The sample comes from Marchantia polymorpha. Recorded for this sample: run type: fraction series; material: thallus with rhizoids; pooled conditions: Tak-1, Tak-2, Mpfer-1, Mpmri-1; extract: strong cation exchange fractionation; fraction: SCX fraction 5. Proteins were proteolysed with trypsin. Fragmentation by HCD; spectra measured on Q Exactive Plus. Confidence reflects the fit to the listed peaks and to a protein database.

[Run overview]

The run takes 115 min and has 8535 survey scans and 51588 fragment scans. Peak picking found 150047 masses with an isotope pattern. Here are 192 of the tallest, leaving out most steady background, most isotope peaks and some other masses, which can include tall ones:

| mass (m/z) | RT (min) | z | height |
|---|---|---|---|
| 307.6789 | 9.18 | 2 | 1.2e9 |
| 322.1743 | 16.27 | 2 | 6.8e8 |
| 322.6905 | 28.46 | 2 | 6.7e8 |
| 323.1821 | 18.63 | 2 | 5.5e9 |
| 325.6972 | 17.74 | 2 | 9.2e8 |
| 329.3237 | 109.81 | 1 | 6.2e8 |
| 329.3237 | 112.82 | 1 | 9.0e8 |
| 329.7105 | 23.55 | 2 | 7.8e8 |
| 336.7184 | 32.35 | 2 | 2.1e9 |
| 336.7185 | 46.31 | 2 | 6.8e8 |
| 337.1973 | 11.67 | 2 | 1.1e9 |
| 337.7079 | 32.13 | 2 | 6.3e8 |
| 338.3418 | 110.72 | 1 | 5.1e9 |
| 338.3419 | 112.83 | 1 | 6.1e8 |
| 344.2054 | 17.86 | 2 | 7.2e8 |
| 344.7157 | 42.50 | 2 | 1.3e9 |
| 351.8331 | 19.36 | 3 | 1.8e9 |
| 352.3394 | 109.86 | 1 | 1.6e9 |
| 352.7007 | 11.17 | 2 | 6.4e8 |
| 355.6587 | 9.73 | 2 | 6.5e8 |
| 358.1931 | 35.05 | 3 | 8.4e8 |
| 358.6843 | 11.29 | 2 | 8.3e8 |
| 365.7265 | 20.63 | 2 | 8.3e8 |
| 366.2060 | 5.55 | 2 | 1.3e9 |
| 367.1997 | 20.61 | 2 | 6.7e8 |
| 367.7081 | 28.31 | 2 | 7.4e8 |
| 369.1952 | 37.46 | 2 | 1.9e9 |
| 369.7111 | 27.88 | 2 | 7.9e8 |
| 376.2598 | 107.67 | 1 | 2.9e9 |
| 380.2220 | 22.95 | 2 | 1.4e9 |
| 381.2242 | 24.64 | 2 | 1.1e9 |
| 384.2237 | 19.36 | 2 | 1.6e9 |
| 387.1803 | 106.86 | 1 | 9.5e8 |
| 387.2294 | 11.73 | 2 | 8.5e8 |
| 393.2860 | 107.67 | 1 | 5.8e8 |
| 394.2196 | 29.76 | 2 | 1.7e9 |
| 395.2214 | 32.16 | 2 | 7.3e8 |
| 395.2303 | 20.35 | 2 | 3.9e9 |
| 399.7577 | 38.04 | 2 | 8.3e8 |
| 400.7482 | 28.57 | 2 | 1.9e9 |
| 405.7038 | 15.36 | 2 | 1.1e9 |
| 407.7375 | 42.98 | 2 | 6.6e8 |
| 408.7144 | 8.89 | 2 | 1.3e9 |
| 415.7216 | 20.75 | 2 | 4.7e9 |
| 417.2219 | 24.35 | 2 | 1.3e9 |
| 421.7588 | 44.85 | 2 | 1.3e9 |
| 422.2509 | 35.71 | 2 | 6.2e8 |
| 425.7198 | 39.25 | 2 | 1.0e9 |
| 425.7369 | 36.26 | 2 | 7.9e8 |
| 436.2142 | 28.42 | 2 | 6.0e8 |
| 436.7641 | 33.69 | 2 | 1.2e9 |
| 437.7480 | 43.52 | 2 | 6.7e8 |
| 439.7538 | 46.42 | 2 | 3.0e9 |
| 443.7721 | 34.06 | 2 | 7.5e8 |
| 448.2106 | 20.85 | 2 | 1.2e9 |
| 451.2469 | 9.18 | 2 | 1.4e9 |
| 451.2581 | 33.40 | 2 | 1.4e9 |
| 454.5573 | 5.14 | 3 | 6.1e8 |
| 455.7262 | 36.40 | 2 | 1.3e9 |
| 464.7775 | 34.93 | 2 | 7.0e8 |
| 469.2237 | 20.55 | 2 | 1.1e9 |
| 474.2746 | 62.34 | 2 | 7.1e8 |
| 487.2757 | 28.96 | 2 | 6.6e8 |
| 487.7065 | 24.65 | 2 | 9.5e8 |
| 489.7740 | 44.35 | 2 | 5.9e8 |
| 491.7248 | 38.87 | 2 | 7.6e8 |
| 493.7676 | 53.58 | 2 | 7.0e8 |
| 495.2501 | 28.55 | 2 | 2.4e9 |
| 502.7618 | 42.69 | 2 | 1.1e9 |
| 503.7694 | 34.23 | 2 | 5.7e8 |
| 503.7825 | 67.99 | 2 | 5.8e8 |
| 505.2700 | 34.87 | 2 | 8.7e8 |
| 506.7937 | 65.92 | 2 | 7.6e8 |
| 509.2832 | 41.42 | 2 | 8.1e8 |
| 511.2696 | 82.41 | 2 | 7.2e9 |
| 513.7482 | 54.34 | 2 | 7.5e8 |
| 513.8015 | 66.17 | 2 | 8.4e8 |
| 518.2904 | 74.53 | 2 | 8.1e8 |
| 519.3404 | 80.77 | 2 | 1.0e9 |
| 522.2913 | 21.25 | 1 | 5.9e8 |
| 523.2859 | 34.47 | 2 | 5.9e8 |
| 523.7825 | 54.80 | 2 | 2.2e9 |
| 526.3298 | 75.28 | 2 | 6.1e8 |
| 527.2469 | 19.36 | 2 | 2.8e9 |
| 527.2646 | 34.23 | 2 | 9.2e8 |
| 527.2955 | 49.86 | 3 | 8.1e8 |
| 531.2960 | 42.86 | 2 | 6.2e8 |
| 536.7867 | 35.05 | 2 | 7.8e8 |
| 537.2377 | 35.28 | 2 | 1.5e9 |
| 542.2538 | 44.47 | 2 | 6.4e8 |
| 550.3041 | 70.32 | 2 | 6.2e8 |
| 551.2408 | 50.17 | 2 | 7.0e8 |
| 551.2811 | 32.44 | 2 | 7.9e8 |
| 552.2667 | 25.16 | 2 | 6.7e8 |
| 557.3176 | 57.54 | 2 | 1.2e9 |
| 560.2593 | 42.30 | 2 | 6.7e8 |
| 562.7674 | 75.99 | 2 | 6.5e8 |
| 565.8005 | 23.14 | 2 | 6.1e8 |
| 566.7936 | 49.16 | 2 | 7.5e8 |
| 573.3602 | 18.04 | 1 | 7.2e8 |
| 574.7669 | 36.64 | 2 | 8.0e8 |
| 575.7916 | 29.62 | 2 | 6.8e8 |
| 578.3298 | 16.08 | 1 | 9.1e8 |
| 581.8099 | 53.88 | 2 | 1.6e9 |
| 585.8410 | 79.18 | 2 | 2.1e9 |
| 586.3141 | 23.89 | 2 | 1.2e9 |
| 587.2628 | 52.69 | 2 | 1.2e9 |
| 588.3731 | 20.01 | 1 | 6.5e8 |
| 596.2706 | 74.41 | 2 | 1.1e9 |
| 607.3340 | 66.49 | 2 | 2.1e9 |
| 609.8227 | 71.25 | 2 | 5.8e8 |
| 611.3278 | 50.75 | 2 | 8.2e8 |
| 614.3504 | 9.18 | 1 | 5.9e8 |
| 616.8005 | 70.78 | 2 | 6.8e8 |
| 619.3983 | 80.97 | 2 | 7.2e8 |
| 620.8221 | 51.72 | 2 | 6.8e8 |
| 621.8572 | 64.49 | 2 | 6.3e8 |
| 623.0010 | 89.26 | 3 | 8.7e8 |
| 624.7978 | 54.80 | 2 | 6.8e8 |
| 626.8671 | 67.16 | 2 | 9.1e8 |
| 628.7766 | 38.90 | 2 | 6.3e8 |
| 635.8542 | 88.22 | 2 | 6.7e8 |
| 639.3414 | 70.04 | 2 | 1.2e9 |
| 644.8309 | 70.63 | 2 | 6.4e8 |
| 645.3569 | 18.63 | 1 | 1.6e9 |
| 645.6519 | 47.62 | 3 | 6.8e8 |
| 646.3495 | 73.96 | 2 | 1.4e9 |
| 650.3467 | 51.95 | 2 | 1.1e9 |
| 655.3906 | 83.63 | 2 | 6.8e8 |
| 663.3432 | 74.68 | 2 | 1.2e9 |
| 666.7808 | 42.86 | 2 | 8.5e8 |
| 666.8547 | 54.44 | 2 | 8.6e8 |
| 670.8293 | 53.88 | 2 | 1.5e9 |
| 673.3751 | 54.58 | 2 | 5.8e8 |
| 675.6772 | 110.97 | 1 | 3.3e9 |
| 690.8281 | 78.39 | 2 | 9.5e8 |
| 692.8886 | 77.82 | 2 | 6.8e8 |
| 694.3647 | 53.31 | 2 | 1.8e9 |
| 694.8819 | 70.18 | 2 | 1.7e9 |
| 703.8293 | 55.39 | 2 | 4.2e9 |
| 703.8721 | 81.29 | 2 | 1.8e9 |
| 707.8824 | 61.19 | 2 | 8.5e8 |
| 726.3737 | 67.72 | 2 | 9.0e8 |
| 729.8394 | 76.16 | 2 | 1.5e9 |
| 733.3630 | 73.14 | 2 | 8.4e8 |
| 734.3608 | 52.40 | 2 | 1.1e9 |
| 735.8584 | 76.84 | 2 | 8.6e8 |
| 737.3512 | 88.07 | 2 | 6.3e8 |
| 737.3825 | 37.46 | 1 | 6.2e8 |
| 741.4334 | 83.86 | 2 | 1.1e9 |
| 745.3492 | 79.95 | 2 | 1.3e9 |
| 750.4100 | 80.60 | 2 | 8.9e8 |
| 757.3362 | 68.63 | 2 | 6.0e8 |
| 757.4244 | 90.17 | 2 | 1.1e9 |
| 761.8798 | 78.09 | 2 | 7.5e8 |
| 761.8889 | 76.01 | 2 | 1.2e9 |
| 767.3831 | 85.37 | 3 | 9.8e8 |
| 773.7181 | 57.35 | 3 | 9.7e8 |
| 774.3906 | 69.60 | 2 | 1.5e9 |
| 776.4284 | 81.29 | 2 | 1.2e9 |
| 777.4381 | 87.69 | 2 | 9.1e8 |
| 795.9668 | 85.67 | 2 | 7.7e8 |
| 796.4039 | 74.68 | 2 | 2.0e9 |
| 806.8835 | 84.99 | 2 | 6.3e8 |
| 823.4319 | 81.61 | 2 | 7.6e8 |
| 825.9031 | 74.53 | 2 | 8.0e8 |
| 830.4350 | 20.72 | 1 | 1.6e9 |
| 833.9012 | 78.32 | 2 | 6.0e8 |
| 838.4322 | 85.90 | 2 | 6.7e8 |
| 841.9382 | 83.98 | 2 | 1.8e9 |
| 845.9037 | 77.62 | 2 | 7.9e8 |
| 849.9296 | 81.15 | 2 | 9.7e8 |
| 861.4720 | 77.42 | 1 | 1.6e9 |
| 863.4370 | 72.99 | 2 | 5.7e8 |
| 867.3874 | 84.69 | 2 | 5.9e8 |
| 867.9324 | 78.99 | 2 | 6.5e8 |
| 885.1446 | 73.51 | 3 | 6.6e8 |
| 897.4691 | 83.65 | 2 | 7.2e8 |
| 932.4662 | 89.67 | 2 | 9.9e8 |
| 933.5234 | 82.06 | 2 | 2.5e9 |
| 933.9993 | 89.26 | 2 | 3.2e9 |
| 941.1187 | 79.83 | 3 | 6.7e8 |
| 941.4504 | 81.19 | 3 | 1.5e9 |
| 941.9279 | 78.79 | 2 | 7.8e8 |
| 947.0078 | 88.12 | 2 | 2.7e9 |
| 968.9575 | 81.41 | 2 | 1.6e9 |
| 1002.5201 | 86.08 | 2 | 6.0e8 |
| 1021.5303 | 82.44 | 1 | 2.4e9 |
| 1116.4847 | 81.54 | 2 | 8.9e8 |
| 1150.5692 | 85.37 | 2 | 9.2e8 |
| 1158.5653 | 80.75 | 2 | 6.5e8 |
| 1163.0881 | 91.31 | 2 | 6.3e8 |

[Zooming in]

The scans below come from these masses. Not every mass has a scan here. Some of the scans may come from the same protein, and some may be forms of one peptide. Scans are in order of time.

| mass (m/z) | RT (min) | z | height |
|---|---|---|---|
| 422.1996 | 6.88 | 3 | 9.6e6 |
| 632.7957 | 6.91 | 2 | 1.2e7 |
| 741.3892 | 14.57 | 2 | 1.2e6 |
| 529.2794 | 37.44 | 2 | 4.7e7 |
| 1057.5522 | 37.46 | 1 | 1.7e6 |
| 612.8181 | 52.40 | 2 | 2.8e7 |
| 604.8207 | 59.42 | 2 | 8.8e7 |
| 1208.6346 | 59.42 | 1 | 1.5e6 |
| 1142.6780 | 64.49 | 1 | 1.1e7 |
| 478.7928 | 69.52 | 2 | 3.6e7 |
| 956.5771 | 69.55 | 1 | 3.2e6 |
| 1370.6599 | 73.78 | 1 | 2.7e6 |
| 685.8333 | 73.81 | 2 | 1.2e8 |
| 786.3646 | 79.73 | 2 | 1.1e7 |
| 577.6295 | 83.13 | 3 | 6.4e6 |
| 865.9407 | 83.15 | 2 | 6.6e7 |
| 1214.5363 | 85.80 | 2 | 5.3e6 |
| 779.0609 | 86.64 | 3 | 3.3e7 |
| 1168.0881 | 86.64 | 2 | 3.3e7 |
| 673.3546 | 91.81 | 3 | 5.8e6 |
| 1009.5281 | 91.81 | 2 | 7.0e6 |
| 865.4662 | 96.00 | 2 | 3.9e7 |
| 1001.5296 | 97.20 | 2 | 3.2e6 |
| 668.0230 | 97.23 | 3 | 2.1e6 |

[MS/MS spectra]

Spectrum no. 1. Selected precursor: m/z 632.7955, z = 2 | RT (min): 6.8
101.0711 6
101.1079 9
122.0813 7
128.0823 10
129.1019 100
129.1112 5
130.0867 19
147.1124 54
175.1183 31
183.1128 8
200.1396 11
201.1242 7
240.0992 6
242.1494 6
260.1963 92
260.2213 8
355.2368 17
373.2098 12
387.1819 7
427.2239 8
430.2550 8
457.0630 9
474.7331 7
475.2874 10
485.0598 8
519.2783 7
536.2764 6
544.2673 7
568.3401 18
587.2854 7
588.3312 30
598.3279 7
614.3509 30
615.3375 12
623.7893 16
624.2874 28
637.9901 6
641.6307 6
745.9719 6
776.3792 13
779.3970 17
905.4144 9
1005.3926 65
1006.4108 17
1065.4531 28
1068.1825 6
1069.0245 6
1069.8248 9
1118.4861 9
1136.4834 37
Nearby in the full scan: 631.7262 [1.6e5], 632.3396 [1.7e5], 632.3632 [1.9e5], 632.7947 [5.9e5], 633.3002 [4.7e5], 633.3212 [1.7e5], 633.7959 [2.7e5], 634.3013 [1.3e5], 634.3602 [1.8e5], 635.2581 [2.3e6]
Proposed peptide: KAC[+57.0215]EEQSGDLK
Confidence: high, 99%
Assignments:
101.0711 6 Q immonium
101.1079 9 a1
122.0813 7 n/a
128.0823 10 n/a
129.1019 100 y1-H2O
129.1112 5 n/a
130.0867 19 y1-NH3
147.1124 54 y1
175.1183 31 n/a
183.1128 8 b2-NH3
200.1396 11 b2
201.1242 7 n/a
240.0992 6 n/a
242.1494 6 n/a
260.1963 92 y2
260.2213 8 n/a
355.2368 17 n/a
373.2098 12 n/a
387.1819 7 n/a
427.2239 8 n/a
430.2550 8 n/a
457.0630 9 n/a
474.7331 7 n/a
475.2874 10 n/a
485.0598 8 n/a
519.2783 7 y5
536.2764 6 n/a
544.2673 7 n/a
568.3401 18 n/a
587.2854 7 n/a
588.3312 30 n/a
598.3279 7 n/a
614.3509 30 n/a
615.3375 12 n/a
623.7893 16 precursor-H2O++
624.2874 28 precursor-NH3++
637.9901 6 n/a
641.6307 6 n/a
745.9719 6 n/a
776.3792 13 y7
779.3970 17 n/a
905.4144 9 y8
1005.3926 65 b9
1006.4108 17 n/a
1065.4531 28 y9
1068.1825 6 n/a
1069.0245 6 n/a
1069.8248 9 n/a
1118.4861 9 b10
1136.4834 37 y10

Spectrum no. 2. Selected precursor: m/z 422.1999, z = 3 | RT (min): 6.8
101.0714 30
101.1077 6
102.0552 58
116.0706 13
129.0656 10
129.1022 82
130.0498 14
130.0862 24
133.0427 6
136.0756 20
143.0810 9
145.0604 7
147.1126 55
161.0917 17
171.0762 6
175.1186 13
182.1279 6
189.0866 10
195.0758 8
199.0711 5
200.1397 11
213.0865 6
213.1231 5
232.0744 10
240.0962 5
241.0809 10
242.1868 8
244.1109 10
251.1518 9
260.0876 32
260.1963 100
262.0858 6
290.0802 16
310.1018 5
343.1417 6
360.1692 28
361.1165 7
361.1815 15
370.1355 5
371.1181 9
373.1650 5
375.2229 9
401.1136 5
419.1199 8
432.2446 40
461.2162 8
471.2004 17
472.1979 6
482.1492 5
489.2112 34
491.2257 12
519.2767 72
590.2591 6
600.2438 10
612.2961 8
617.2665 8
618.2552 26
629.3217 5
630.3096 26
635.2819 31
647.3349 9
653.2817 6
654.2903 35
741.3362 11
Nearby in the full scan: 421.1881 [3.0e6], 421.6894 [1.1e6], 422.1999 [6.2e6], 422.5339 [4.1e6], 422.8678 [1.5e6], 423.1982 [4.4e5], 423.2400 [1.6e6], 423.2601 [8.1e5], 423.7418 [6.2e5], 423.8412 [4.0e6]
The same neutral mass as scan 1, at another charge and at about the same time. The peaks in common include that scan's b2, y1, y2 and y5.
Proposed peptide: KAC[+57.0215]EEQSGDLK
Confidence: high, 99%
Assignments:
101.0714 30 Q immonium
101.1077 6 a1
102.0552 58 E immonium
116.0706 13 n/a
129.0656 10 n/a
129.1022 82 y1-H2O
130.0498 14 n/a
130.0862 24 y1-NH3
133.0427 6 C(cam) immonium
136.0756 20 n/a
143.0810 9 n/a
145.0604 7 internal SG
147.1126 55 y1
161.0917 17 n/a
171.0762 6 n/a
175.1186 13 n/a
182.1279 6 b2-H2O
189.0866 10 n/a
195.0758 8 n/a
199.0711 5 n/a
200.1397 11 b2
213.0865 6 n/a
213.1231 5 n/a
232.0744 10 internal AC[+57.0215]
240.0962 5 n/a
241.0809 10 n/a
242.1868 8 y2-H2O
244.1109 10 n/a
251.1518 9 n/a
260.0876 32 internal SGD
260.1963 100 y2
262.0858 6 internal C[+57.0215]E-CO
290.0802 16 internal C[+57.0215]E
310.1018 5 n/a
343.1417 6 b3-NH3
360.1692 28 b3
361.1165 7 internal AC[+57.0215]E
361.1815 15 n/a
370.1355 5 n/a
371.1181 9 n/a
373.1650 5 n/a
375.2229 9 y3
401.1136 5 internal C[+57.0215]EE-H2O
419.1199 8 internal C[+57.0215]EE
432.2446 40 y4
461.2162 8 a4
471.2004 17 b4-H2O
472.1979 6 n/a
482.1492 5 n/a
489.2112 34 b4
491.2257 12 n/a
519.2767 72 y5
590.2591 6 a5
600.2438 10 b5-H2O
612.2961 8 n/a
617.2665 8 n/a
618.2552 26 b5
629.3217 5 y6-H2O
630.3096 26 y6-NH3
635.2819 31 n/a
647.3349 9 y6
653.2817 6 n/a
654.2903 35 n/a
741.3362 11 n/a

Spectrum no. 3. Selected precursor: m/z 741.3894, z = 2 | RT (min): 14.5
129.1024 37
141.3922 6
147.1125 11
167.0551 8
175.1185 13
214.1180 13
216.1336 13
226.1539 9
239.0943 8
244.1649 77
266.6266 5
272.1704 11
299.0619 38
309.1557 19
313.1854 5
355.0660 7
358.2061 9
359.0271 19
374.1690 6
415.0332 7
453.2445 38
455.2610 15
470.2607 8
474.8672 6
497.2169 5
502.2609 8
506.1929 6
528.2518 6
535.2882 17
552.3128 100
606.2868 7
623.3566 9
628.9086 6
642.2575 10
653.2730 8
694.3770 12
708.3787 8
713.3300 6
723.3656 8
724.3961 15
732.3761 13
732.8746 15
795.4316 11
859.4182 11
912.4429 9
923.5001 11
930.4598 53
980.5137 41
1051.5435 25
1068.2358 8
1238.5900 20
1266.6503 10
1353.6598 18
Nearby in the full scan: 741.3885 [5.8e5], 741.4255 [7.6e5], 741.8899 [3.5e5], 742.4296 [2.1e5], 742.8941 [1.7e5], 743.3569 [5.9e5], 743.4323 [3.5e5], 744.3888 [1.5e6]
Proposed peptide: KSSQAGGATAAPPNPK
Confidence: high, 99%
Assignments:
129.1024 37 y1-H2O
141.3922 6 n/a
147.1125 11 y1
167.0551 8 n/a
175.1185 13 n/a
214.1180 13 n/a
216.1336 13 b2
226.1539 9 y2-H2O
239.0943 8 n/a
244.1649 77 y2
266.6266 5 n/a
272.1704 11 n/a
299.0619 38 n/a
309.1557 19 internal PPN
313.1854 5 n/a
355.0660 7 n/a
358.2061 9 y3
359.0271 19 n/a
374.1690 6 internal SSQA
415.0332 7 n/a
453.2445 38 y10-H2O++
455.2610 15 y4
470.2607 8 n/a
474.8672 6 n/a
497.2169 5 n/a
502.2609 8 b5
506.1929 6 n/a
528.2518 6 n/a
535.2882 17 y5-NH3
552.3128 100 y5
606.2868 7 n/a
623.3566 9 y6
628.9086 6 n/a
642.2575 10 n/a
653.2730 8 n/a
694.3770 12 y7
708.3787 8 n/a
713.3300 6 n/a
723.3656 8 n/a
724.3961 15 n/a
732.3761 13 precursor-H2O++
732.8746 15 precursor-NH3++
795.4316 11 y8
859.4182 11 b10
912.4429 9 b11-H2O
923.5001 11 y10
930.4598 53 b11
980.5137 41 y11
1051.5435 25 y12
1068.2358 8 n/a
1238.5900 20 b14
1266.6503 10 y14
1353.6598 18 y15

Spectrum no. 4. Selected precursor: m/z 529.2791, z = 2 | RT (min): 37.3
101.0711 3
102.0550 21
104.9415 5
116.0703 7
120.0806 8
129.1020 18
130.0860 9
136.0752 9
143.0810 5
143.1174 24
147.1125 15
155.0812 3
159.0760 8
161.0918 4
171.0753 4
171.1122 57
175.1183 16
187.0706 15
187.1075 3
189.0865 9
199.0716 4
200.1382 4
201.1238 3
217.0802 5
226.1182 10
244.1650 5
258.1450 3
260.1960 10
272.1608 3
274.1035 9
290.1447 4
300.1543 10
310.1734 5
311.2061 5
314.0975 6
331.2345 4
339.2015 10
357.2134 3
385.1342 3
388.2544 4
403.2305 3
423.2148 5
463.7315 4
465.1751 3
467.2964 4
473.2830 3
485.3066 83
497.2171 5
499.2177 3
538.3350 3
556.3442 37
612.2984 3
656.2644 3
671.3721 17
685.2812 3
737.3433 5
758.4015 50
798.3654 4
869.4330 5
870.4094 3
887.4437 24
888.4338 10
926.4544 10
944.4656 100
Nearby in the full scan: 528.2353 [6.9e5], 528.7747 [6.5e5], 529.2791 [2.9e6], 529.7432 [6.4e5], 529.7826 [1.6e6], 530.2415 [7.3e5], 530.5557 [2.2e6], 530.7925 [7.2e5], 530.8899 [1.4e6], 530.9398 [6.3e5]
Proposed peptide: IGESDAPGALK
Confidence: high, 99%
Assignments:
101.0711 3 n/a
102.0550 21 E immonium
104.9415 5 n/a
116.0703 7 n/a
120.0806 8 n/a
129.1020 18 y1-H2O
130.0860 9 y1-NH3
136.0752 9 n/a
143.0810 5 n/a
143.1174 24 a2
147.1125 15 y1
155.0812 3 internal PG
159.0760 8 internal GE-CO
161.0918 4 n/a
171.0753 4 n/a
171.1122 57 b2
175.1183 16 n/a
187.0706 15 internal GE
187.1075 3 n/a
189.0865 9 internal ES-CO
199.0716 4 internal ES-H2O
200.1382 4 n/a
201.1238 3 n/a
217.0802 5 internal ES
226.1182 10 internal APG
244.1650 5 n/a
258.1450 3 n/a
260.1960 10 y2
272.1608 3 a3
274.1035 9 internal GES
290.1447 4 n/a
300.1543 10 b3
310.1734 5 n/a
311.2061 5 n/a
314.0975 6 n/a
331.2345 4 y3
339.2015 10 internal PGAL
357.2134 3 n/a
385.1342 3 n/a
388.2544 4 y4
403.2305 3 n/a
423.2148 5 n/a
463.7315 4 y10-H2O++
465.1751 3 n/a
467.2964 4 n/a
473.2830 3 n/a
485.3066 83 y5
497.2171 5 n/a
499.2177 3 n/a
538.3350 3 n/a
556.3442 37 y6
612.2984 3 n/a
656.2644 3 n/a
671.3721 17 y7
685.2812 3 n/a
737.3433 5 n/a
758.4015 50 y8
798.3654 4 b9
869.4330 5 y9-H2O
870.4094 3 n/a
887.4437 24 y9
888.4338 10 n/a
926.4544 10 y10-H2O
944.4656 100 y10

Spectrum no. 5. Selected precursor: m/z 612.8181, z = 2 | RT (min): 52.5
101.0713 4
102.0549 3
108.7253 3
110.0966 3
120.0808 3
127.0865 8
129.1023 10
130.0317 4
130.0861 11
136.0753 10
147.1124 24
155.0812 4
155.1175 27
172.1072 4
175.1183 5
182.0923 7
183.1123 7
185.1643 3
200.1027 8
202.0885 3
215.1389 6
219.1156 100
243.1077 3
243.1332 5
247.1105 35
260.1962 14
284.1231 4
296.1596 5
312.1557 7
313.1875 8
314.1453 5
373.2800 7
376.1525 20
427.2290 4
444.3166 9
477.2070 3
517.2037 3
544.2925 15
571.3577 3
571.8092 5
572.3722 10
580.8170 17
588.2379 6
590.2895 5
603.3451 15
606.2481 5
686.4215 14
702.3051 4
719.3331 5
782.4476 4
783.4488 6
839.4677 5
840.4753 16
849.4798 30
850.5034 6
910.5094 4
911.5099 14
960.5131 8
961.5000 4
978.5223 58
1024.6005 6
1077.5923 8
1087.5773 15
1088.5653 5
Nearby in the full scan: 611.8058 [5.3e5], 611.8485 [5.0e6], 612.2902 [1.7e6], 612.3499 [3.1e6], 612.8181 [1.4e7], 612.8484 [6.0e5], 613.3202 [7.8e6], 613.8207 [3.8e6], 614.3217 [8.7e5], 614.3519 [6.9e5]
Proposed peptide: M[+15.9949]VEYNQALIK
Confidence: high, 99%
Assignments:
101.0713 4 Q immonium
102.0549 3 E immonium
108.7253 3 n/a
110.0966 3 n/a
120.0808 3 n/a
127.0865 8 n/a
129.1023 10 y1-H2O
130.0317 4 n/a
130.0861 11 y1-NH3
136.0753 10 Y immonium
147.1124 24 y1
155.0812 4 n/a
155.1175 27 n/a
172.1072 4 n/a
175.1183 5 n/a
182.0923 7 n/a
183.1123 7 b2-CH4SO
185.1643 3 n/a
200.1027 8 n/a
202.0885 3 n/a
215.1389 6 n/a
219.1156 100 a2
243.1077 3 internal NQ
243.1332 5 n/a
247.1105 35 b2
260.1962 14 y2
284.1231 4 n/a
296.1596 5 n/a
312.1557 7 b3-CH4SO
313.1875 8 n/a
314.1453 5 internal NQA
373.2800 7 y3
376.1525 20 b3
427.2290 4 internal NQAL
444.3166 9 y4
477.2070 3 internal YNQA
517.2037 3 n/a
544.2925 15 n/a
571.3577 3 n/a
571.8092 5 n/a
572.3722 10 y5
580.8170 17 precursor-CH4SO++
588.2379 6 n/a
590.2895 5 n/a
603.3451 15 n/a
606.2481 5 n/a
686.4215 14 y6
702.3051 4 n/a
719.3331 5 n/a
782.4476 4 n/a
783.4488 6 n/a
839.4677 5 n/a
840.4753 16 n/a
849.4798 30 y7
850.5034 6 n/a
910.5094 4 n/a
911.5099 14 n/a
960.5131 8 y8-H2O
961.5000 4 y8-NH3
978.5223 58 y8
1024.6005 6 n/a
1077.5923 8 y9
1087.5773 15 n/a
1088.5653 5 n/a
Probable second peptide in the scan: QALAGPNPSVIR, 2+, precursor 611.85. Ions: 175.1183: y1 | 200.1027: b2 | 313.1875: b3 | 571.3577: y5 | 782.4476: y7 | 839.4677: y8 | 910.5094: y9

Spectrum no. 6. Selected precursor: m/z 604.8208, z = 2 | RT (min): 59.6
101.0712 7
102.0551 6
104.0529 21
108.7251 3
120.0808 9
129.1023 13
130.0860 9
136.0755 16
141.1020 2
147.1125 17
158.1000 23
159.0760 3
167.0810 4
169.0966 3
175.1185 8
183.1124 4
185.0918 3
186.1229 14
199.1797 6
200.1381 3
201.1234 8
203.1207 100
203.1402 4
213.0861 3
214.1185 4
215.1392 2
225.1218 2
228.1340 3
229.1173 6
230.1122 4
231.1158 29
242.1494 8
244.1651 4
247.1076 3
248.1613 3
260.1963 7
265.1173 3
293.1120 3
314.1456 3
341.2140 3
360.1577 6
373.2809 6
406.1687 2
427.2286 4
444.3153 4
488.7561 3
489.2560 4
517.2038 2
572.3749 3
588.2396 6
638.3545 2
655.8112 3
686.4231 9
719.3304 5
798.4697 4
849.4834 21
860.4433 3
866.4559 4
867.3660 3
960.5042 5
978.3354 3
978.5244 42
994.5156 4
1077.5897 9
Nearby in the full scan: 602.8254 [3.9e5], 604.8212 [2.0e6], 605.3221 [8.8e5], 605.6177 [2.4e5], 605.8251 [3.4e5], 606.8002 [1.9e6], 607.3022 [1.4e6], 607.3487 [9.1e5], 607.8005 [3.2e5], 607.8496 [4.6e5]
Against scan 5, this peptide measures about 15.99 Da lighter. Shared peaks include scan 5's y2, y3, y4, y5, y6, y7, y8 and y9. Shifted by that mass: scan 5's b2 to 231.1158, b3 to 360.1577.
Proposed peptide: MVEYNQALIK
Confidence: high, 99%
Assignments:
101.0712 7 Q immonium
102.0551 6 E immonium
104.0529 21 M immonium
108.7251 3 n/a
120.0808 9 n/a
129.1023 13 y1-H2O
130.0860 9 y1-NH3
136.0755 16 Y immonium
141.1020 2 n/a
147.1125 17 y1
158.1000 23 n/a
159.0760 3 n/a
167.0810 4 n/a
169.0966 3 n/a
175.1185 8 n/a
183.1124 4 n/a
185.0918 3 n/a
186.1229 14 n/a
199.1797 6 n/a
200.1381 3 n/a
201.1234 8 internal VE-CO
203.1207 100 a2
203.1402 4 n/a
213.0861 3 n/a
214.1185 4 n/a
215.1392 2 n/a
225.1218 2 n/a
228.1340 3 n/a
229.1173 6 internal VE
230.1122 4 n/a
231.1158 29 b2
242.1494 8 n/a
244.1651 4 n/a
247.1076 3 n/a
248.1613 3 n/a
260.1963 7 y2
265.1173 3 internal EY-CO
293.1120 3 internal EY
314.1456 3 internal NQA
341.2140 3 n/a
360.1577 6 b3
373.2809 6 y3
406.1687 2 internal YNQ
427.2286 4 internal NQAL
444.3153 4 y4
488.7561 3 n/a
489.2560 4 n/a
517.2038 2 n/a
572.3749 3 y5
588.2396 6 n/a
638.3545 2 n/a
655.8112 3 n/a
686.4231 9 y6
719.3304 5 n/a
798.4697 4 n/a
849.4834 21 y7
860.4433 3 n/a
866.4559 4 n/a
867.3660 3 n/a
960.5042 5 y8-H2O
978.3354 3 n/a
978.5244 42 y8
994.5156 4 n/a
1077.5897 9 y9

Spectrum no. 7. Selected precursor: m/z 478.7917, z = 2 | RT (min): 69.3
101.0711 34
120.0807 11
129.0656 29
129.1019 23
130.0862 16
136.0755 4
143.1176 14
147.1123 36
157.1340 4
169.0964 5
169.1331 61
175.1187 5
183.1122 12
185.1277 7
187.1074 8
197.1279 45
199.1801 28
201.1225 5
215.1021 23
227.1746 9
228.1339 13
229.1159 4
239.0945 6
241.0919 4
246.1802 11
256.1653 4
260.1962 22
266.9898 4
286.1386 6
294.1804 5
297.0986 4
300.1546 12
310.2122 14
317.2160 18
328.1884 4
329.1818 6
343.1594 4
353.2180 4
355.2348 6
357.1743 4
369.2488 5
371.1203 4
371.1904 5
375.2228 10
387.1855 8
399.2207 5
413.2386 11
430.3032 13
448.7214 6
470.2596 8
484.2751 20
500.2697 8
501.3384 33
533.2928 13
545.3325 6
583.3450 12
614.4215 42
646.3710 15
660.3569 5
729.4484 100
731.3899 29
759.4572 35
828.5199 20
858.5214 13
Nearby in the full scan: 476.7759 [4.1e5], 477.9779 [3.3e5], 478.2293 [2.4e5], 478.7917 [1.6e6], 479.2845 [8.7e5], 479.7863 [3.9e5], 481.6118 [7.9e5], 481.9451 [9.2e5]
Proposed peptide: GAVDLALAVK
Confidence: high, 99%
Assignments:
101.0711 34 a2
120.0807 11 n/a
129.0656 29 b2
129.1019 23 y1-H2O
130.0862 16 y1-NH3
136.0755 4 n/a
143.1176 14 n/a
147.1123 36 y1
157.1340 4 n/a
169.0964 5 n/a
169.1331 61 n/a
175.1187 5 n/a
183.1122 12 n/a
185.1277 7 n/a
187.1074 8 n/a
197.1279 45 n/a
199.1801 28 n/a
201.1225 5 n/a
215.1021 23 n/a
227.1746 9 n/a
228.1339 13 b3
229.1159 4 n/a
239.0945 6 n/a
241.0919 4 n/a
246.1802 11 y2
256.1653 4 internal ALA
260.1962 22 n/a
266.9898 4 n/a
286.1386 6 internal AVD
294.1804 5 n/a
297.0986 4 n/a
300.1546 12 internal DLA
310.2122 14 n/a
317.2160 18 y3
328.1884 4 internal VDL
329.1818 6 n/a
343.1594 4 b4
353.2180 4 n/a
355.2348 6 internal ALAV
357.1743 4 n/a
369.2488 5 internal LALA
371.1203 4 n/a
371.1904 5 n/a
375.2228 10 n/a
387.1855 8 n/a
399.2207 5 internal AVDL
413.2386 11 n/a
430.3032 13 y4
448.7214 6 n/a
470.2596 8 n/a
484.2751 20 n/a
500.2697 8 n/a
501.3384 33 y5
533.2928 13 n/a
545.3325 6 n/a
583.3450 12 n/a
614.4215 42 y6
646.3710 15 n/a
660.3569 5 n/a
729.4484 100 y7
731.3899 29 n/a
759.4572 35 n/a
828.5199 20 y8
858.5214 13 n/a
Probable second peptide in the scan: LIADGLLDK, 2+, precursor 479.28. Ions: 227.1746: b2 | 375.2228: y3 | 413.2386: b4 | 470.2596: b5 | 583.3450: b6 | 660.3569: y6 | 731.3899: y7

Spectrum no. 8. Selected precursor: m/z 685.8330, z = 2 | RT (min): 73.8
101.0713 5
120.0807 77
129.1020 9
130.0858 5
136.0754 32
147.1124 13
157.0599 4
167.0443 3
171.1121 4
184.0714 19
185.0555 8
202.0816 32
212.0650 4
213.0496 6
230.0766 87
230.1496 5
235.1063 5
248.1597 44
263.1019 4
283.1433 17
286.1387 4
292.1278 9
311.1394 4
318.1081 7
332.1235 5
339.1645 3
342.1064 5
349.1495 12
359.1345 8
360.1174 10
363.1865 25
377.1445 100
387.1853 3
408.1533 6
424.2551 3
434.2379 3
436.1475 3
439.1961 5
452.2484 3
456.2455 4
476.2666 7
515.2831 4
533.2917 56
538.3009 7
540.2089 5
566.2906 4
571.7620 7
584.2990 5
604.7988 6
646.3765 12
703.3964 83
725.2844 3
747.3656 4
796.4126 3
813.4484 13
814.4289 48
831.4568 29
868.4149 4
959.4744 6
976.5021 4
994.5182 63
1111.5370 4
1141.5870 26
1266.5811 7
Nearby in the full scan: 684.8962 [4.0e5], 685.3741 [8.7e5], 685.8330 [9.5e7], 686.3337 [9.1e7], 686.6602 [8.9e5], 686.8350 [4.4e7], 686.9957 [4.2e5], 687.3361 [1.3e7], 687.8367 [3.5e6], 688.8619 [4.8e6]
Proposed peptide: NDFYQGIGLDTK
Confidence: high, 99%
Assignments:
101.0713 5 Q immonium
120.0807 77 F immonium
129.1020 9 y1-H2O
130.0858 5 y1-NH3
136.0754 32 Y immonium
147.1124 13 y1
157.0599 4 n/a
167.0443 3 n/a
171.1121 4 internal GI
184.0714 19 n/a
185.0555 8 n/a
202.0816 32 a2
212.0650 4 b2-H2O
213.0496 6 b2-NH3
230.0766 87 b2
230.1496 5 y2-H2O
235.1063 5 internal DF-CO
248.1597 44 y2
263.1019 4 internal DF
283.1433 17 internal FY-CO
286.1387 4 internal GLD
292.1278 9 internal YQ
311.1394 4 internal FY
318.1081 7 n/a
332.1235 5 n/a
339.1645 3 n/a
342.1064 5 n/a
349.1495 12 a3
359.1345 8 b3-H2O
360.1174 10 b3-NH3
363.1865 25 y3
377.1445 100 b3
387.1853 3 internal GLDT
408.1533 6 n/a
424.2551 3 n/a
434.2379 3 n/a
436.1475 3 n/a
439.1961 5 internal FYQ
452.2484 3 n/a
456.2455 4 n/a
476.2666 7 y4
515.2831 4 y5-H2O
533.2917 56 y5
538.3009 7 n/a
540.2089 5 b4
566.2906 4 n/a
571.7620 7 n/a
584.2990 5 n/a
604.7988 6 n/a
646.3765 12 y6
703.3964 83 y7
725.2844 3 b6
747.3656 4 n/a
796.4126 3 n/a
813.4484 13 y8-H2O
814.4289 48 y8-NH3
831.4568 29 y8
868.4149 4 n/a
959.4744 6 n/a
976.5021 4 y9-H2O
994.5182 63 y9
1111.5370 4 n/a
1141.5870 26 y10
1266.5811 7 n/a

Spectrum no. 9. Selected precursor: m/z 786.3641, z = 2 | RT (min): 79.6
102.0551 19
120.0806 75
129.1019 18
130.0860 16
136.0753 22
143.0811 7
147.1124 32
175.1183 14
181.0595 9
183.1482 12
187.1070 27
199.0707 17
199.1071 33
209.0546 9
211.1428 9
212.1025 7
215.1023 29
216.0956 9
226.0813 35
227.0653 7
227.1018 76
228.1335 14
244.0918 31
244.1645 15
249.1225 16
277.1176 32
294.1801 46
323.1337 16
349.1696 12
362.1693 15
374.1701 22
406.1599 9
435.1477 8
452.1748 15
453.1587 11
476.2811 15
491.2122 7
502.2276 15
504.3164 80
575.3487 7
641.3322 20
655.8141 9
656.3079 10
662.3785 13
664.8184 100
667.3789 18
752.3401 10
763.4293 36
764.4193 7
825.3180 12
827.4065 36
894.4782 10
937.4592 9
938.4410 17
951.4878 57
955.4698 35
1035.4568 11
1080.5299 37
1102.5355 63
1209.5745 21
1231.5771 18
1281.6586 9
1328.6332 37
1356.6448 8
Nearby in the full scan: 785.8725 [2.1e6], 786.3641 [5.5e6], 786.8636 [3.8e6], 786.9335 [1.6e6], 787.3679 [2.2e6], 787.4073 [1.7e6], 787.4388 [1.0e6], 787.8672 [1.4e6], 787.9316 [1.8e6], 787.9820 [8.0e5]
Proposed peptide: ENPEFQC[+57.0215]YPIFK
Confidence: high, 99%
Assignments:
102.0551 19 a1
120.0806 75 F immonium
129.1019 18 y1-H2O
130.0860 16 y1-NH3
136.0753 22 Y immonium
143.0811 7 n/a
147.1124 32 y1
175.1183 14 n/a
181.0595 9 n/a
183.1482 12 internal PI-CO
187.1070 27 n/a
199.0707 17 n/a
199.1071 33 internal PE-CO
209.0546 9 n/a
211.1428 9 internal PI
212.1025 7 internal NP
215.1023 29 n/a
216.0956 9 a2
226.0813 35 b2-H2O
227.0653 7 b2-NH3
227.1018 76 internal PE
228.1335 14 n/a
244.0918 31 b2
244.1645 15 n/a
249.1225 16 internal EF-CO
277.1176 32 internal EF
294.1801 46 y2
323.1337 16 b3-H2O
349.1696 12 n/a
362.1693 15 n/a
374.1701 22 internal PEF
406.1599 9 n/a
435.1477 8 n/a
452.1748 15 b4-H2O
453.1587 11 b4-NH3
476.2811 15 n/a
491.2122 7 n/a
502.2276 15 internal PEFQ
504.3164 80 y4
575.3487 7 n/a
641.3322 20 n/a
655.8141 9 y10-H2O++
656.3079 10 y10-NH3++
662.3785 13 n/a
664.8184 100 y10++
667.3789 18 y5
752.3401 10 n/a
763.4293 36 n/a
764.4193 7 n/a
825.3180 12 internal PEFQC[+57.0215]Y
827.4065 36 y6
894.4782 10 n/a
937.4592 9 n/a
938.4410 17 y7-NH3
951.4878 57 n/a
955.4698 35 y7
1035.4568 11 n/a
1080.5299 37 n/a
1102.5355 63 y8
1209.5745 21 n/a
1231.5771 18 y9
1281.6586 9 n/a
1328.6332 37 y10
1356.6448 8 n/a

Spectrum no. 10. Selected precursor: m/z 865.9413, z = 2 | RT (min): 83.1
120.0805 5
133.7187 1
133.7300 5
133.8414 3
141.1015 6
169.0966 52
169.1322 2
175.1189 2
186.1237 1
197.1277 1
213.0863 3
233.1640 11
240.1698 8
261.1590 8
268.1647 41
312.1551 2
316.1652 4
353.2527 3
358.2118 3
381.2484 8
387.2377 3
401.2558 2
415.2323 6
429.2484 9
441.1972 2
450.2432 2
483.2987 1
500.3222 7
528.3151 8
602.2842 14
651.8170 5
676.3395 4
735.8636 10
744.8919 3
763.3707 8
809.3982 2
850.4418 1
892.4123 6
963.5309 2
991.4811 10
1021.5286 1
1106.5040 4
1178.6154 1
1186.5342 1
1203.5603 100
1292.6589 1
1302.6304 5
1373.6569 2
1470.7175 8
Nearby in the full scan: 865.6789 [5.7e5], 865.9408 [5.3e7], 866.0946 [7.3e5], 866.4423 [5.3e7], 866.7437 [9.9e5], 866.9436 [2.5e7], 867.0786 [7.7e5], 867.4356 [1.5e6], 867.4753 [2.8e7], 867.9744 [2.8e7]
Proposed peptide: IFPAVPDVESPEFQR
Confidence: high, 99%
Assignments:
120.0805 5 F immonium
133.7187 1 n/a
133.7300 5 n/a
133.8414 3 n/a
141.1015 6 internal PA-CO
169.0966 52 internal PA
169.1322 2 internal VP-CO
175.1189 2 y1
186.1237 1 n/a
197.1277 1 internal VP
213.0863 3 internal PD
233.1640 11 a2
240.1698 8 n/a
261.1590 8 b2
268.1647 41 internal PAV
312.1551 2 internal VPD
316.1652 4 internal FPA
353.2527 3 n/a
358.2118 3 b3
381.2484 8 n/a
387.2377 3 n/a
401.2558 2 a4
415.2323 6 internal FPAV
429.2484 9 b4
441.1972 2 internal PDVE
450.2432 2 y3
483.2987 1 n/a
500.3222 7 a5
528.3151 8 b5
602.2842 14 y10++
651.8170 5 y11++
676.3395 4 y5
735.8636 10 y13++
744.8919 3 n/a
763.3707 8 y6
809.3982 2 y14++
850.4418 1 n/a
892.4123 6 y7
963.5309 2 n/a
991.4811 10 y8
1021.5286 1 n/a
1106.5040 4 y9
1178.6154 1 n/a
1186.5342 1 y10-NH3
1203.5603 100 y10
1292.6589 1 n/a
1302.6304 5 y11
1373.6569 2 y12
1470.7175 8 y13

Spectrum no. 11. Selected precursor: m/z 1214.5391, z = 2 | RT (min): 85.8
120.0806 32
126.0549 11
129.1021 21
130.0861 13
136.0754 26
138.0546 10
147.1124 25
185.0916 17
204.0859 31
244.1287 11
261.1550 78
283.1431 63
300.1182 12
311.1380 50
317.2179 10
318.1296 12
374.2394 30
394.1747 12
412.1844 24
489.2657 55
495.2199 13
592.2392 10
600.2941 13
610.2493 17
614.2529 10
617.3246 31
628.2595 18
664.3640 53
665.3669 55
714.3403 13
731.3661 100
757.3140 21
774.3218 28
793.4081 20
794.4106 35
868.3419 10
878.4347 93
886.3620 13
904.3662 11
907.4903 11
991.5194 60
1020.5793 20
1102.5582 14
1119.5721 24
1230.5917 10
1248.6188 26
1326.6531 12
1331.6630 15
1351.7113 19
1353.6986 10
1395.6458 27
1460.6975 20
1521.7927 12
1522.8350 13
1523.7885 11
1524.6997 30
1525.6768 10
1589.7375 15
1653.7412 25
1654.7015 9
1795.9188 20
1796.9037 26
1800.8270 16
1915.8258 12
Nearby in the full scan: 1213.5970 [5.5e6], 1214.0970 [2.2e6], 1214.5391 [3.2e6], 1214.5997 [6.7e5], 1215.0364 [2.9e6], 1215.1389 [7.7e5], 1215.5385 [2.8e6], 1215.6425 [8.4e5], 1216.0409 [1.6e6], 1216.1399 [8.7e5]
Proposed peptide: FYTTDFEEM[+15.9949]EQLFNQDINK
Confidence: high, 99%
Assignments:
120.0806 32 F immonium
126.0549 11 n/a
129.1021 21 y1-H2O
130.0861 13 y1-NH3
136.0754 26 Y immonium
138.0546 10 n/a
147.1124 25 y1
185.0916 17 n/a
204.0859 31 n/a
244.1287 11 y2-NH3
261.1550 78 y2
283.1431 63 a2
300.1182 12 internal TTD-H2O
311.1380 50 b2
317.2179 10 n/a
318.1296 12 internal TTD
374.2394 30 y3
394.1747 12 b3-H2O
412.1844 24 b3
489.2657 55 y4
495.2199 13 b4-H2O
592.2392 10 n/a
600.2941 13 y5-NH3
610.2493 17 b5-H2O
614.2529 10 n/a
617.3246 31 y5
628.2595 18 b5
664.3640 53 n/a
665.3669 55 n/a
714.3403 13 y6-NH3
731.3661 100 y6
757.3140 21 b6-H2O
774.3218 28 n/a
793.4081 20 n/a
794.4106 35 n/a
868.3419 10 n/a
878.4347 93 y7
886.3620 13 b7-H2O
904.3662 11 b7
907.4903 11 n/a
991.5194 60 y8
1020.5793 20 n/a
1102.5582 14 y9-NH3
1119.5721 24 y9
1230.5917 10 n/a
1248.6188 26 y10
1326.6531 12 n/a
1331.6630 15 y11-CH4SO
1351.7113 19 n/a
1353.6986 10 n/a
1395.6458 27 y11
1460.6975 20 y12-CH4SO
1521.7927 12 n/a
1522.8350 13 n/a
1523.7885 11 n/a
1524.6997 30 y12
1525.6768 10 n/a
1589.7375 15 y13-CH4SO
1653.7412 25 y13
1654.7015 9 n/a
1795.9188 20 n/a
1796.9037 26 n/a
1800.8270 16 n/a
1915.8258 12 y15

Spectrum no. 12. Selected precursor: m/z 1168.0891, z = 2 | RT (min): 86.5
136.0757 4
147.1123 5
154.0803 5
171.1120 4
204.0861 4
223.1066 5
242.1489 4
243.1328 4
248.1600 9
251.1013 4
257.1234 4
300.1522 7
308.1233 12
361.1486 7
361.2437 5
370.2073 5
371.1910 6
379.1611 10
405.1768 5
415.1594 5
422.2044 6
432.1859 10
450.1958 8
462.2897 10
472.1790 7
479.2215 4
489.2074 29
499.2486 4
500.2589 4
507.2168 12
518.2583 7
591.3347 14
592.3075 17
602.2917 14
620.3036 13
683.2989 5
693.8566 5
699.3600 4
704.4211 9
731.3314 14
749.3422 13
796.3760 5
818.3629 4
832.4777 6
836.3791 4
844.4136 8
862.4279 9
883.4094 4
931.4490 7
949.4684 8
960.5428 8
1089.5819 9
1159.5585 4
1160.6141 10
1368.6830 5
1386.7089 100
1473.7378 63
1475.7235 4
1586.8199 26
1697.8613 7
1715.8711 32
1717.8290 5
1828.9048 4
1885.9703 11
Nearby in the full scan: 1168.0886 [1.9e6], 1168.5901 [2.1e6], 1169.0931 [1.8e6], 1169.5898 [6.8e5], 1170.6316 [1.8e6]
Proposed peptide: SYGAAGIELSPEAEQQIETLTK
Confidence: high, 99%
Assignments:
136.0757 4 Y immonium
147.1123 5 y1
154.0803 5 n/a
171.1120 4 internal GI
204.0861 4 n/a
223.1066 5 a2
242.1489 4 internal QI
243.1328 4 internal IE
248.1600 9 y2
251.1013 4 b2
257.1234 4 internal QQ
300.1522 7 internal GIE
308.1233 12 b3
361.1486 7 b4-H2O
361.2437 5 y3
370.2073 5 internal QQI
371.1910 6 internal QIE
379.1611 10 b4
405.1768 5 n/a
415.1594 5 n/a
422.2044 6 a5
432.1859 10 b5-H2O
450.1958 8 b5
462.2897 10 y4
472.1790 7 n/a
479.2215 4 a6
489.2074 29 b6-H2O
499.2486 4 internal EQQI
500.2589 4 n/a
507.2168 12 b6
518.2583 7 n/a
591.3347 14 y5
592.3075 17 a7
602.2917 14 b7-H2O
620.3036 13 b7
683.2989 5 internal PEAEQQ
693.8566 5 y12++
699.3600 4 n/a
704.4211 9 y6
731.3314 14 b8-H2O
749.3422 13 b8
796.3760 5 n/a
818.3629 4 n/a
832.4777 6 y7
836.3791 4 n/a
844.4136 8 b9-H2O
862.4279 9 b9
883.4094 4 n/a
931.4490 7 b10-H2O
949.4684 8 b10
960.5428 8 y8
1089.5819 9 y9
1159.5585 4 precursor-NH3++
1160.6141 10 y10
1368.6830 5 y12-H2O
1386.7089 100 y12
1473.7378 63 y13
1475.7235 4 n/a
1586.8199 26 y14
1697.8613 7 y15-H2O
1715.8711 32 y15
1717.8290 5 n/a
1828.9048 4 n/a
1885.9703 11 y17

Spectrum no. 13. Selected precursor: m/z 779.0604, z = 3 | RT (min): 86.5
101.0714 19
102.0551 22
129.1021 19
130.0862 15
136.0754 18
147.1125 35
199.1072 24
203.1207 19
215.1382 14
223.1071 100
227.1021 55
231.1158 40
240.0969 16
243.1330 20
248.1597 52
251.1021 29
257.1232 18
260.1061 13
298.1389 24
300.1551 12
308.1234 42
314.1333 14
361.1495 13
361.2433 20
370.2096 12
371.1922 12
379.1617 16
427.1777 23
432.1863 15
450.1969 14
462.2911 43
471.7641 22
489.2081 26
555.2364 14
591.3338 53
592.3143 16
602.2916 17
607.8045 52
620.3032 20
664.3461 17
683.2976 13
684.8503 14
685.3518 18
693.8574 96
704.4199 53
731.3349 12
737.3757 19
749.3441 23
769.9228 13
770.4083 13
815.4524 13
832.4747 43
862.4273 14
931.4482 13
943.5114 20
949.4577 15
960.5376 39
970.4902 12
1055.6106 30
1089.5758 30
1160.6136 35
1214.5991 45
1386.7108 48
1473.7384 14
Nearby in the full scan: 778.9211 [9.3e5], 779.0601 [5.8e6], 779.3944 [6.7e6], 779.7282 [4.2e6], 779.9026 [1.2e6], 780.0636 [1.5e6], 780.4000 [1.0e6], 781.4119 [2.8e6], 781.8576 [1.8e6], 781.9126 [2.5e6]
Same neutral mass as scan 12, in a different charge state and at about the same time. Shared peaks include scan 12's y6, y7, y8, y9, y10, y12, y12++ and y13.
Proposed peptide: SYGAAGIELSPEAEQQIETLTK
Confidence: high, 99%
Assignments:
101.0714 19 Q immonium
102.0551 22 E immonium
129.1021 19 y1-H2O
130.0862 15 y1-NH3
136.0754 18 Y immonium
147.1125 35 y1
199.1072 24 internal PE-CO
203.1207 19 n/a
215.1382 14 internal TL
223.1071 100 a2
227.1021 55 internal PE
231.1158 40 n/a
240.0969 16 n/a
243.1330 20 internal IE
248.1597 52 y2
251.1021 29 b2
257.1232 18 internal QQ
260.1061 13 n/a
298.1389 24 internal PEA
300.1551 12 internal GIE
308.1234 42 b3
314.1333 14 internal SPE
361.1495 13 b4-H2O
361.2433 20 y3
370.2096 12 internal QQI
371.1922 12 internal QIE
379.1617 16 b4
427.1777 23 n/a
432.1863 15 b5-H2O
450.1969 14 b5
462.2911 43 y4
471.7641 22 y8-H2O++
489.2081 26 b6-H2O
555.2364 14 internal PEAEQ
591.3338 53 y5
592.3143 16 n/a
602.2916 17 b7-H2O
607.8045 52 n/a
620.3032 20 b7
664.3461 17 n/a
683.2976 13 internal PEAEQQ
684.8503 14 y12-H2O++
685.3518 18 y12-H2O++ iso1
693.8574 96 y12++
704.4199 53 y6
731.3349 12 b8-H2O
737.3757 19 y13++
749.3441 23 b8
769.9228 13 n/a
770.4083 13 n/a
815.4524 13 y7-NH3
832.4747 43 y7
862.4273 14 b9
931.4482 13 b10-H2O
943.5114 20 y8-NH3
949.4577 15 b10
960.5376 39 y8
970.4902 12 y18-NH3++
1055.6106 30 n/a
1089.5758 30 y9
1160.6136 35 y10
1214.5991 45 n/a
1386.7108 48 y12
1473.7384 14 y13

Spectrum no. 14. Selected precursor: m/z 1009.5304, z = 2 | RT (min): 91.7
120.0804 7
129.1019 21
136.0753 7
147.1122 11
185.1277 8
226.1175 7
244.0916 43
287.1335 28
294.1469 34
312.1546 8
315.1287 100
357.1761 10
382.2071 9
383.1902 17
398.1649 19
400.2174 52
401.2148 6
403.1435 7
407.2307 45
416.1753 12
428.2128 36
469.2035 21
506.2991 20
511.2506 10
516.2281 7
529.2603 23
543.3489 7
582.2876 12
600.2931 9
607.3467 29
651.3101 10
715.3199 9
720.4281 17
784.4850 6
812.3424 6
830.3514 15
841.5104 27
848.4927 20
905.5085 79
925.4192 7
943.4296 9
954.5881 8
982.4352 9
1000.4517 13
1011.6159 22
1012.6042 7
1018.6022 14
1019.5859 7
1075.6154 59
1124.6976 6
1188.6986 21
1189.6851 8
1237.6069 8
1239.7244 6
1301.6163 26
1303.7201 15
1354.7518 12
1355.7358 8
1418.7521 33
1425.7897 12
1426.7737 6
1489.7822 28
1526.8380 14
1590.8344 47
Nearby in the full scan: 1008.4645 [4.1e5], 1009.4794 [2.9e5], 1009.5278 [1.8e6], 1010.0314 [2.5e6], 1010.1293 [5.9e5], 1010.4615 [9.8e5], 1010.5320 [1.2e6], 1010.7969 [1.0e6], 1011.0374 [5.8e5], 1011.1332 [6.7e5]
Proposed peptide: AGDAITADDLGIGGALTVLM[+15.9949]K
Confidence: high, 99%
Assignments:
120.0804 7 n/a
129.1019 21 y1-H2O
136.0753 7 n/a
147.1122 11 y1
185.1277 8 internal AI
226.1175 7 n/a
244.0916 43 b3
287.1335 28 a4
294.1469 34 y2
312.1546 8 n/a
315.1287 100 b4
357.1761 10 internal GDAI
382.2071 9 n/a
383.1902 17 n/a
398.1649 19 n/a
400.2174 52 a5
401.2148 6 n/a
403.1435 7 internal TADD
407.2307 45 y3
416.1753 12 n/a
428.2128 36 b5
469.2035 21 n/a
506.2991 20 y4
511.2506 10 b6-H2O
516.2281 7 n/a
529.2603 23 b6
543.3489 7 y5-CH4SO
582.2876 12 b7-H2O
600.2931 9 b7
607.3467 29 y5
651.3101 10 n/a
715.3199 9 b8
720.4281 17 y6
784.4850 6 y8-CH4SO
812.3424 6 b9-H2O
830.3514 15 b9
841.5104 27 y9-CH4SO
848.4927 20 y8
905.5085 79 y9
925.4192 7 b10-H2O
943.4296 9 b10
954.5881 8 y10-CH4SO
982.4352 9 b11-H2O
1000.4517 13 b11
1011.6159 22 y11-CH4SO
1012.6042 7 n/a
1018.6022 14 y10
1019.5859 7 n/a
1075.6154 59 y11
1124.6976 6 y12-CH4SO
1188.6986 21 y12
1189.6851 8 n/a
1237.6069 8 n/a
1239.7244 6 y13-CH4SO
1301.6163 26 n/a
1303.7201 15 y13
1354.7518 12 y14-CH4SO
1355.7358 8 n/a
1418.7521 33 y14
1425.7897 12 y15-CH4SO
1426.7737 6 n/a
1489.7822 28 y15
1526.8380 14 y16-CH4SO
1590.8344 47 y16

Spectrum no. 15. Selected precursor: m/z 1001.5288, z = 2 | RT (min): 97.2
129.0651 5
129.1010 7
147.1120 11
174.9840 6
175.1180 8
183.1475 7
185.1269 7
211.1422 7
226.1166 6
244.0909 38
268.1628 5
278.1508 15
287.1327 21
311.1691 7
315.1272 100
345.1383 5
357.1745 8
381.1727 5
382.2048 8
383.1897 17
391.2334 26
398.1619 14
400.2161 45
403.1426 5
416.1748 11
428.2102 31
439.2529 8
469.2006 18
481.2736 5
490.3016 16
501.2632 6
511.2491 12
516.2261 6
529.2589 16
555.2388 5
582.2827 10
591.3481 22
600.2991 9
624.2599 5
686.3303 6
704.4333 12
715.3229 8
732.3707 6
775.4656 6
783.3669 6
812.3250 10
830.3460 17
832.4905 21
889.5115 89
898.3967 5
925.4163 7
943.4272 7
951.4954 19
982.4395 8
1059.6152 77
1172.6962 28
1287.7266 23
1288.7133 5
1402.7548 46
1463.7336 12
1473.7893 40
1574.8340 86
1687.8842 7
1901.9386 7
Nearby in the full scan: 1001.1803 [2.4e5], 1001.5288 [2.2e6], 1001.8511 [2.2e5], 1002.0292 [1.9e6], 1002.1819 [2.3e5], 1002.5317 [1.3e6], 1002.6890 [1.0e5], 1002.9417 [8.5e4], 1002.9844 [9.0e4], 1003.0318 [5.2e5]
Against scan 14, the neutral mass is about 16.00 Da lighter. The peaks in common include scan 14's b4, b5, b6, b7, b8, b9, b10 and y1. Moved by the same mass: that scan's y2 to 278.1508, y3 to 391.2334, y4 to 490.3016, y5 to 591.3481, y6 to 704.4333.
Proposed peptide: AGDAITADDLGIGGALTVLMK
Confidence: high, 99%
Assignments:
129.0651 5 b2
129.1010 7 y1-H2O
147.1120 11 y1
174.9840 6 n/a
175.1180 8 n/a
183.1475 7 n/a
185.1269 7 internal AI
211.1422 7 n/a
226.1166 6 n/a
244.0909 38 b3
268.1628 5 n/a
278.1508 15 y2
287.1327 21 a4
311.1691 7 n/a
315.1272 100 b4
345.1383 5 n/a
357.1745 8 internal GDAI
381.1727 5 n/a
382.2048 8 n/a
383.1897 17 n/a
391.2334 26 y3
398.1619 14 n/a
400.2161 45 a5
403.1426 5 internal TADD
416.1748 11 n/a
428.2102 31 b5
439.2529 8 n/a
469.2006 18 n/a
481.2736 5 n/a
490.3016 16 y4
501.2632 6 a6
511.2491 12 b6-H2O
516.2261 6 n/a
529.2589 16 b6
555.2388 5 n/a
582.2827 10 b7-H2O
591.3481 22 y5
600.2991 9 b7
624.2599 5 n/a
686.3303 6 n/a
704.4333 12 y6
715.3229 8 b8
732.3707 6 n/a
775.4656 6 y7
783.3669 6 n/a
812.3250 10 n/a
830.3460 17 b9
832.4905 21 y8
889.5115 89 y9
898.3967 5 n/a
925.4163 7 b10-H2O
943.4272 7 b10
951.4954 19 n/a
982.4395 8 b11-H2O
1059.6152 77 y11
1172.6962 28 y12
1287.7266 23 y13
1288.7133 5 n/a
1402.7548 46 y14
1463.7336 12 n/a
1473.7893 40 y15
1574.8340 86 y16
1687.8842 7 n/a
1901.9386 7 n/a

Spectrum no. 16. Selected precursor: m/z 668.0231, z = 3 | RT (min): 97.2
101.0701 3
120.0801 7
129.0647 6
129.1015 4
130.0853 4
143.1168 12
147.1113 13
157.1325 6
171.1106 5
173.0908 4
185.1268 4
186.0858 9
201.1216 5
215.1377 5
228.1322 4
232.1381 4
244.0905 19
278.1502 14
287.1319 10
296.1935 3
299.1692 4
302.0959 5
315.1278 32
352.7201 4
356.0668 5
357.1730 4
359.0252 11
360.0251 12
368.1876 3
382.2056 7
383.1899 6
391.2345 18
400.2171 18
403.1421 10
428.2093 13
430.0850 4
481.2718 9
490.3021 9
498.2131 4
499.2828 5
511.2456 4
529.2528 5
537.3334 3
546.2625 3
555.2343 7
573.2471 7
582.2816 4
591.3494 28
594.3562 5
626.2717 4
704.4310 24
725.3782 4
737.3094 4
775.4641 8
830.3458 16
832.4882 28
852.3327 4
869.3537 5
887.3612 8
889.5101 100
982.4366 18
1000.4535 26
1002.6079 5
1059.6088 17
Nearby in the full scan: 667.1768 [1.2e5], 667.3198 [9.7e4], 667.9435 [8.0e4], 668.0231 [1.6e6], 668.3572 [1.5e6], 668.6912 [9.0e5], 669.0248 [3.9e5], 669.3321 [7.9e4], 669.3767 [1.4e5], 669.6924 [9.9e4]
Same neutral mass as scan 15, in a different charge state and at about the same time. The peaks in common include scan 15's y3, y4, y5, y6, y7, y8, y9 and y11.
Proposed peptide: AGDAITADDLGIGGALTVLMK
Confidence: high, 99%
Assignments:
101.0701 3 a2
120.0801 7 n/a
129.0647 6 b2
129.1015 4 y1-H2O
130.0853 4 y1-NH3
143.1168 12 internal LG-CO
147.1113 13 y1
157.1325 6 internal AI-CO
171.1106 5 internal LG
173.0908 4 internal TA
185.1268 4 internal AI
186.0858 9 internal GGA
201.1216 5 internal TV
215.1377 5 internal IT
228.1322 4 internal GIG
232.1381 4 n/a
244.0905 19 b3
278.1502 14 y2
287.1319 10 a4
296.1935 3 n/a
299.1692 4 internal IGGA
302.0959 5 internal ADD
315.1278 32 b4
352.7201 4 y6++
356.0668 5 n/a
357.1730 4 internal GDAI
359.0252 11 n/a
360.0251 12 n/a
368.1876 3 n/a
382.2056 7 n/a
383.1899 6 n/a
391.2345 18 y3
400.2171 18 a5
403.1421 10 internal TADD
428.2093 13 b5
430.0850 4 n/a
481.2718 9 n/a
490.3021 9 y4
498.2131 4 n/a
499.2828 5 n/a
511.2456 4 b6-H2O
529.2528 5 b6
537.3334 3 n/a
546.2625 3 n/a
555.2343 7 n/a
573.2471 7 n/a
582.2816 4 b7-H2O
591.3494 28 y5
594.3562 5 n/a
626.2717 4 n/a
704.4310 24 y6
725.3782 4 n/a
737.3094 4 n/a
775.4641 8 y7
830.3458 16 b9
832.4882 28 y8
852.3327 4 n/a
869.3537 5 n/a
887.3612 8 n/a
889.5101 100 y9
982.4366 18 b11-H2O
1000.4535 26 b11
1002.6079 5 n/a
1059.6088 17 y11

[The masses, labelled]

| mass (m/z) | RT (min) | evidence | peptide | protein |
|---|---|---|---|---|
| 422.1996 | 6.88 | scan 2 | KAC[+57.0215]EEQSGDLK | formate--tetrahydrofolate ligase (A0AAF6BZV5) |
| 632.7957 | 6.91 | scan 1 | KAC[+57.0215]EEQSGDLK | formate--tetrahydrofolate ligase (A0AAF6BZV5) |
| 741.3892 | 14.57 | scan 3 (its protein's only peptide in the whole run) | KSSQAGGATAAPPNPK | Small EDRK-rich factor-like N-terminal domain-containing protein (A0A176WBN7) (rests on one peptide) |
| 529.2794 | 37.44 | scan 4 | IGESDAPGALK | magnesium-protoporphyrin IX monomethyl ester (oxidative) cyclase (A0A176WAM2) |
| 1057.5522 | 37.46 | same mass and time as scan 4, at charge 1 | IGESDAPGALK | magnesium-protoporphyrin IX monomethyl ester (oxidative) cyclase (A0A176WAM2) |
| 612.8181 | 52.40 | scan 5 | M[+15.9949]VEYNQALIK | magnesium-protoporphyrin IX monomethyl ester (oxidative) cyclase (A0A176WAM2) |
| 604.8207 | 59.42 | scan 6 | MVEYNQALIK | magnesium-protoporphyrin IX monomethyl ester (oxidative) cyclase (A0A176WAM2) |
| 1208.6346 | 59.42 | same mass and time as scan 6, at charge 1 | MVEYNQALIK | magnesium-protoporphyrin IX monomethyl ester (oxidative) cyclase (A0A176WAM2) |
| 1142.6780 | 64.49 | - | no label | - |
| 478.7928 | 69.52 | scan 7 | GAVDLALAVK | formate--tetrahydrofolate ligase (A0AAF6BZV5) |
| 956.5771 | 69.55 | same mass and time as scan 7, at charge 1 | GAVDLALAVK | formate--tetrahydrofolate ligase (A0AAF6BZV5) |
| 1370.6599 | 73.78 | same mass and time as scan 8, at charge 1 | NDFYQGIGLDTK | magnesium-protoporphyrin IX monomethyl ester (oxidative) cyclase (A0A176WAM2) |
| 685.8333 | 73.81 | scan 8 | NDFYQGIGLDTK | magnesium-protoporphyrin IX monomethyl ester (oxidative) cyclase (A0A176WAM2) |
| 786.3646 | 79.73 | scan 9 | ENPEFQC[+57.0215]YPIFK | magnesium-protoporphyrin IX monomethyl ester (oxidative) cyclase (A0A176WAM2) |
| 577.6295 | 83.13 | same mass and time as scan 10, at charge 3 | IFPAVPDVESPEFQR | magnesium-protoporphyrin IX monomethyl ester (oxidative) cyclase (A0A176WAM2) |
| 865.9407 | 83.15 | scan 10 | IFPAVPDVESPEFQR | magnesium-protoporphyrin IX monomethyl ester (oxidative) cyclase (A0A176WAM2) |
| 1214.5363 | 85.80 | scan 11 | FYTTDFEEM[+15.9949]EQLFNQDINK | magnesium-protoporphyrin IX monomethyl ester (oxidative) cyclase (A0A176WAM2) |
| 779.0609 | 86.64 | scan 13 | SYGAAGIELSPEAEQQIETLTK | formate--tetrahydrofolate ligase (A0AAF6BZV5) |
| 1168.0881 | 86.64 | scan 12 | SYGAAGIELSPEAEQQIETLTK | formate--tetrahydrofolate ligase (A0AAF6BZV5) |
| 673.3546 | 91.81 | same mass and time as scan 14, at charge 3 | AGDAITADDLGIGGALTVLM[+15.9949]K | formate--tetrahydrofolate ligase (A0AAF6BZV5) |
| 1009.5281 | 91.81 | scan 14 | AGDAITADDLGIGGALTVLM[+15.9949]K | formate--tetrahydrofolate ligase (A0AAF6BZV5) |
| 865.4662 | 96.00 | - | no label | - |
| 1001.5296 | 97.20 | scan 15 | AGDAITADDLGIGGALTVLMK | formate--tetrahydrofolate ligase (A0AAF6BZV5) |
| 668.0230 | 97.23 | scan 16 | AGDAITADDLGIGGALTVLMK | formate--tetrahydrofolate ligase (A0AAF6BZV5) |

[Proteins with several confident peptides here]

- Scans 1, 2, 7, 12, 13, 14, 15 and 16: 4 peptides of formate--tetrahydrofolate ligase (Mp_7g15390, A0AAF6BZV5). These scans cover residues 295-315, 493-513 and 532-553 of its 634 residues.
- Scans 4, 5, 6, 8, 9, 10 and 11: 6 peptides of magnesium-protoporphyrin IX monomethyl ester (oxidative) cyclase (AXG93_3884s1390, A0A176WAM2). These scans cover residues 76-94, 242-253, 308-319, 336-350 and 355-375 of its 415 residues.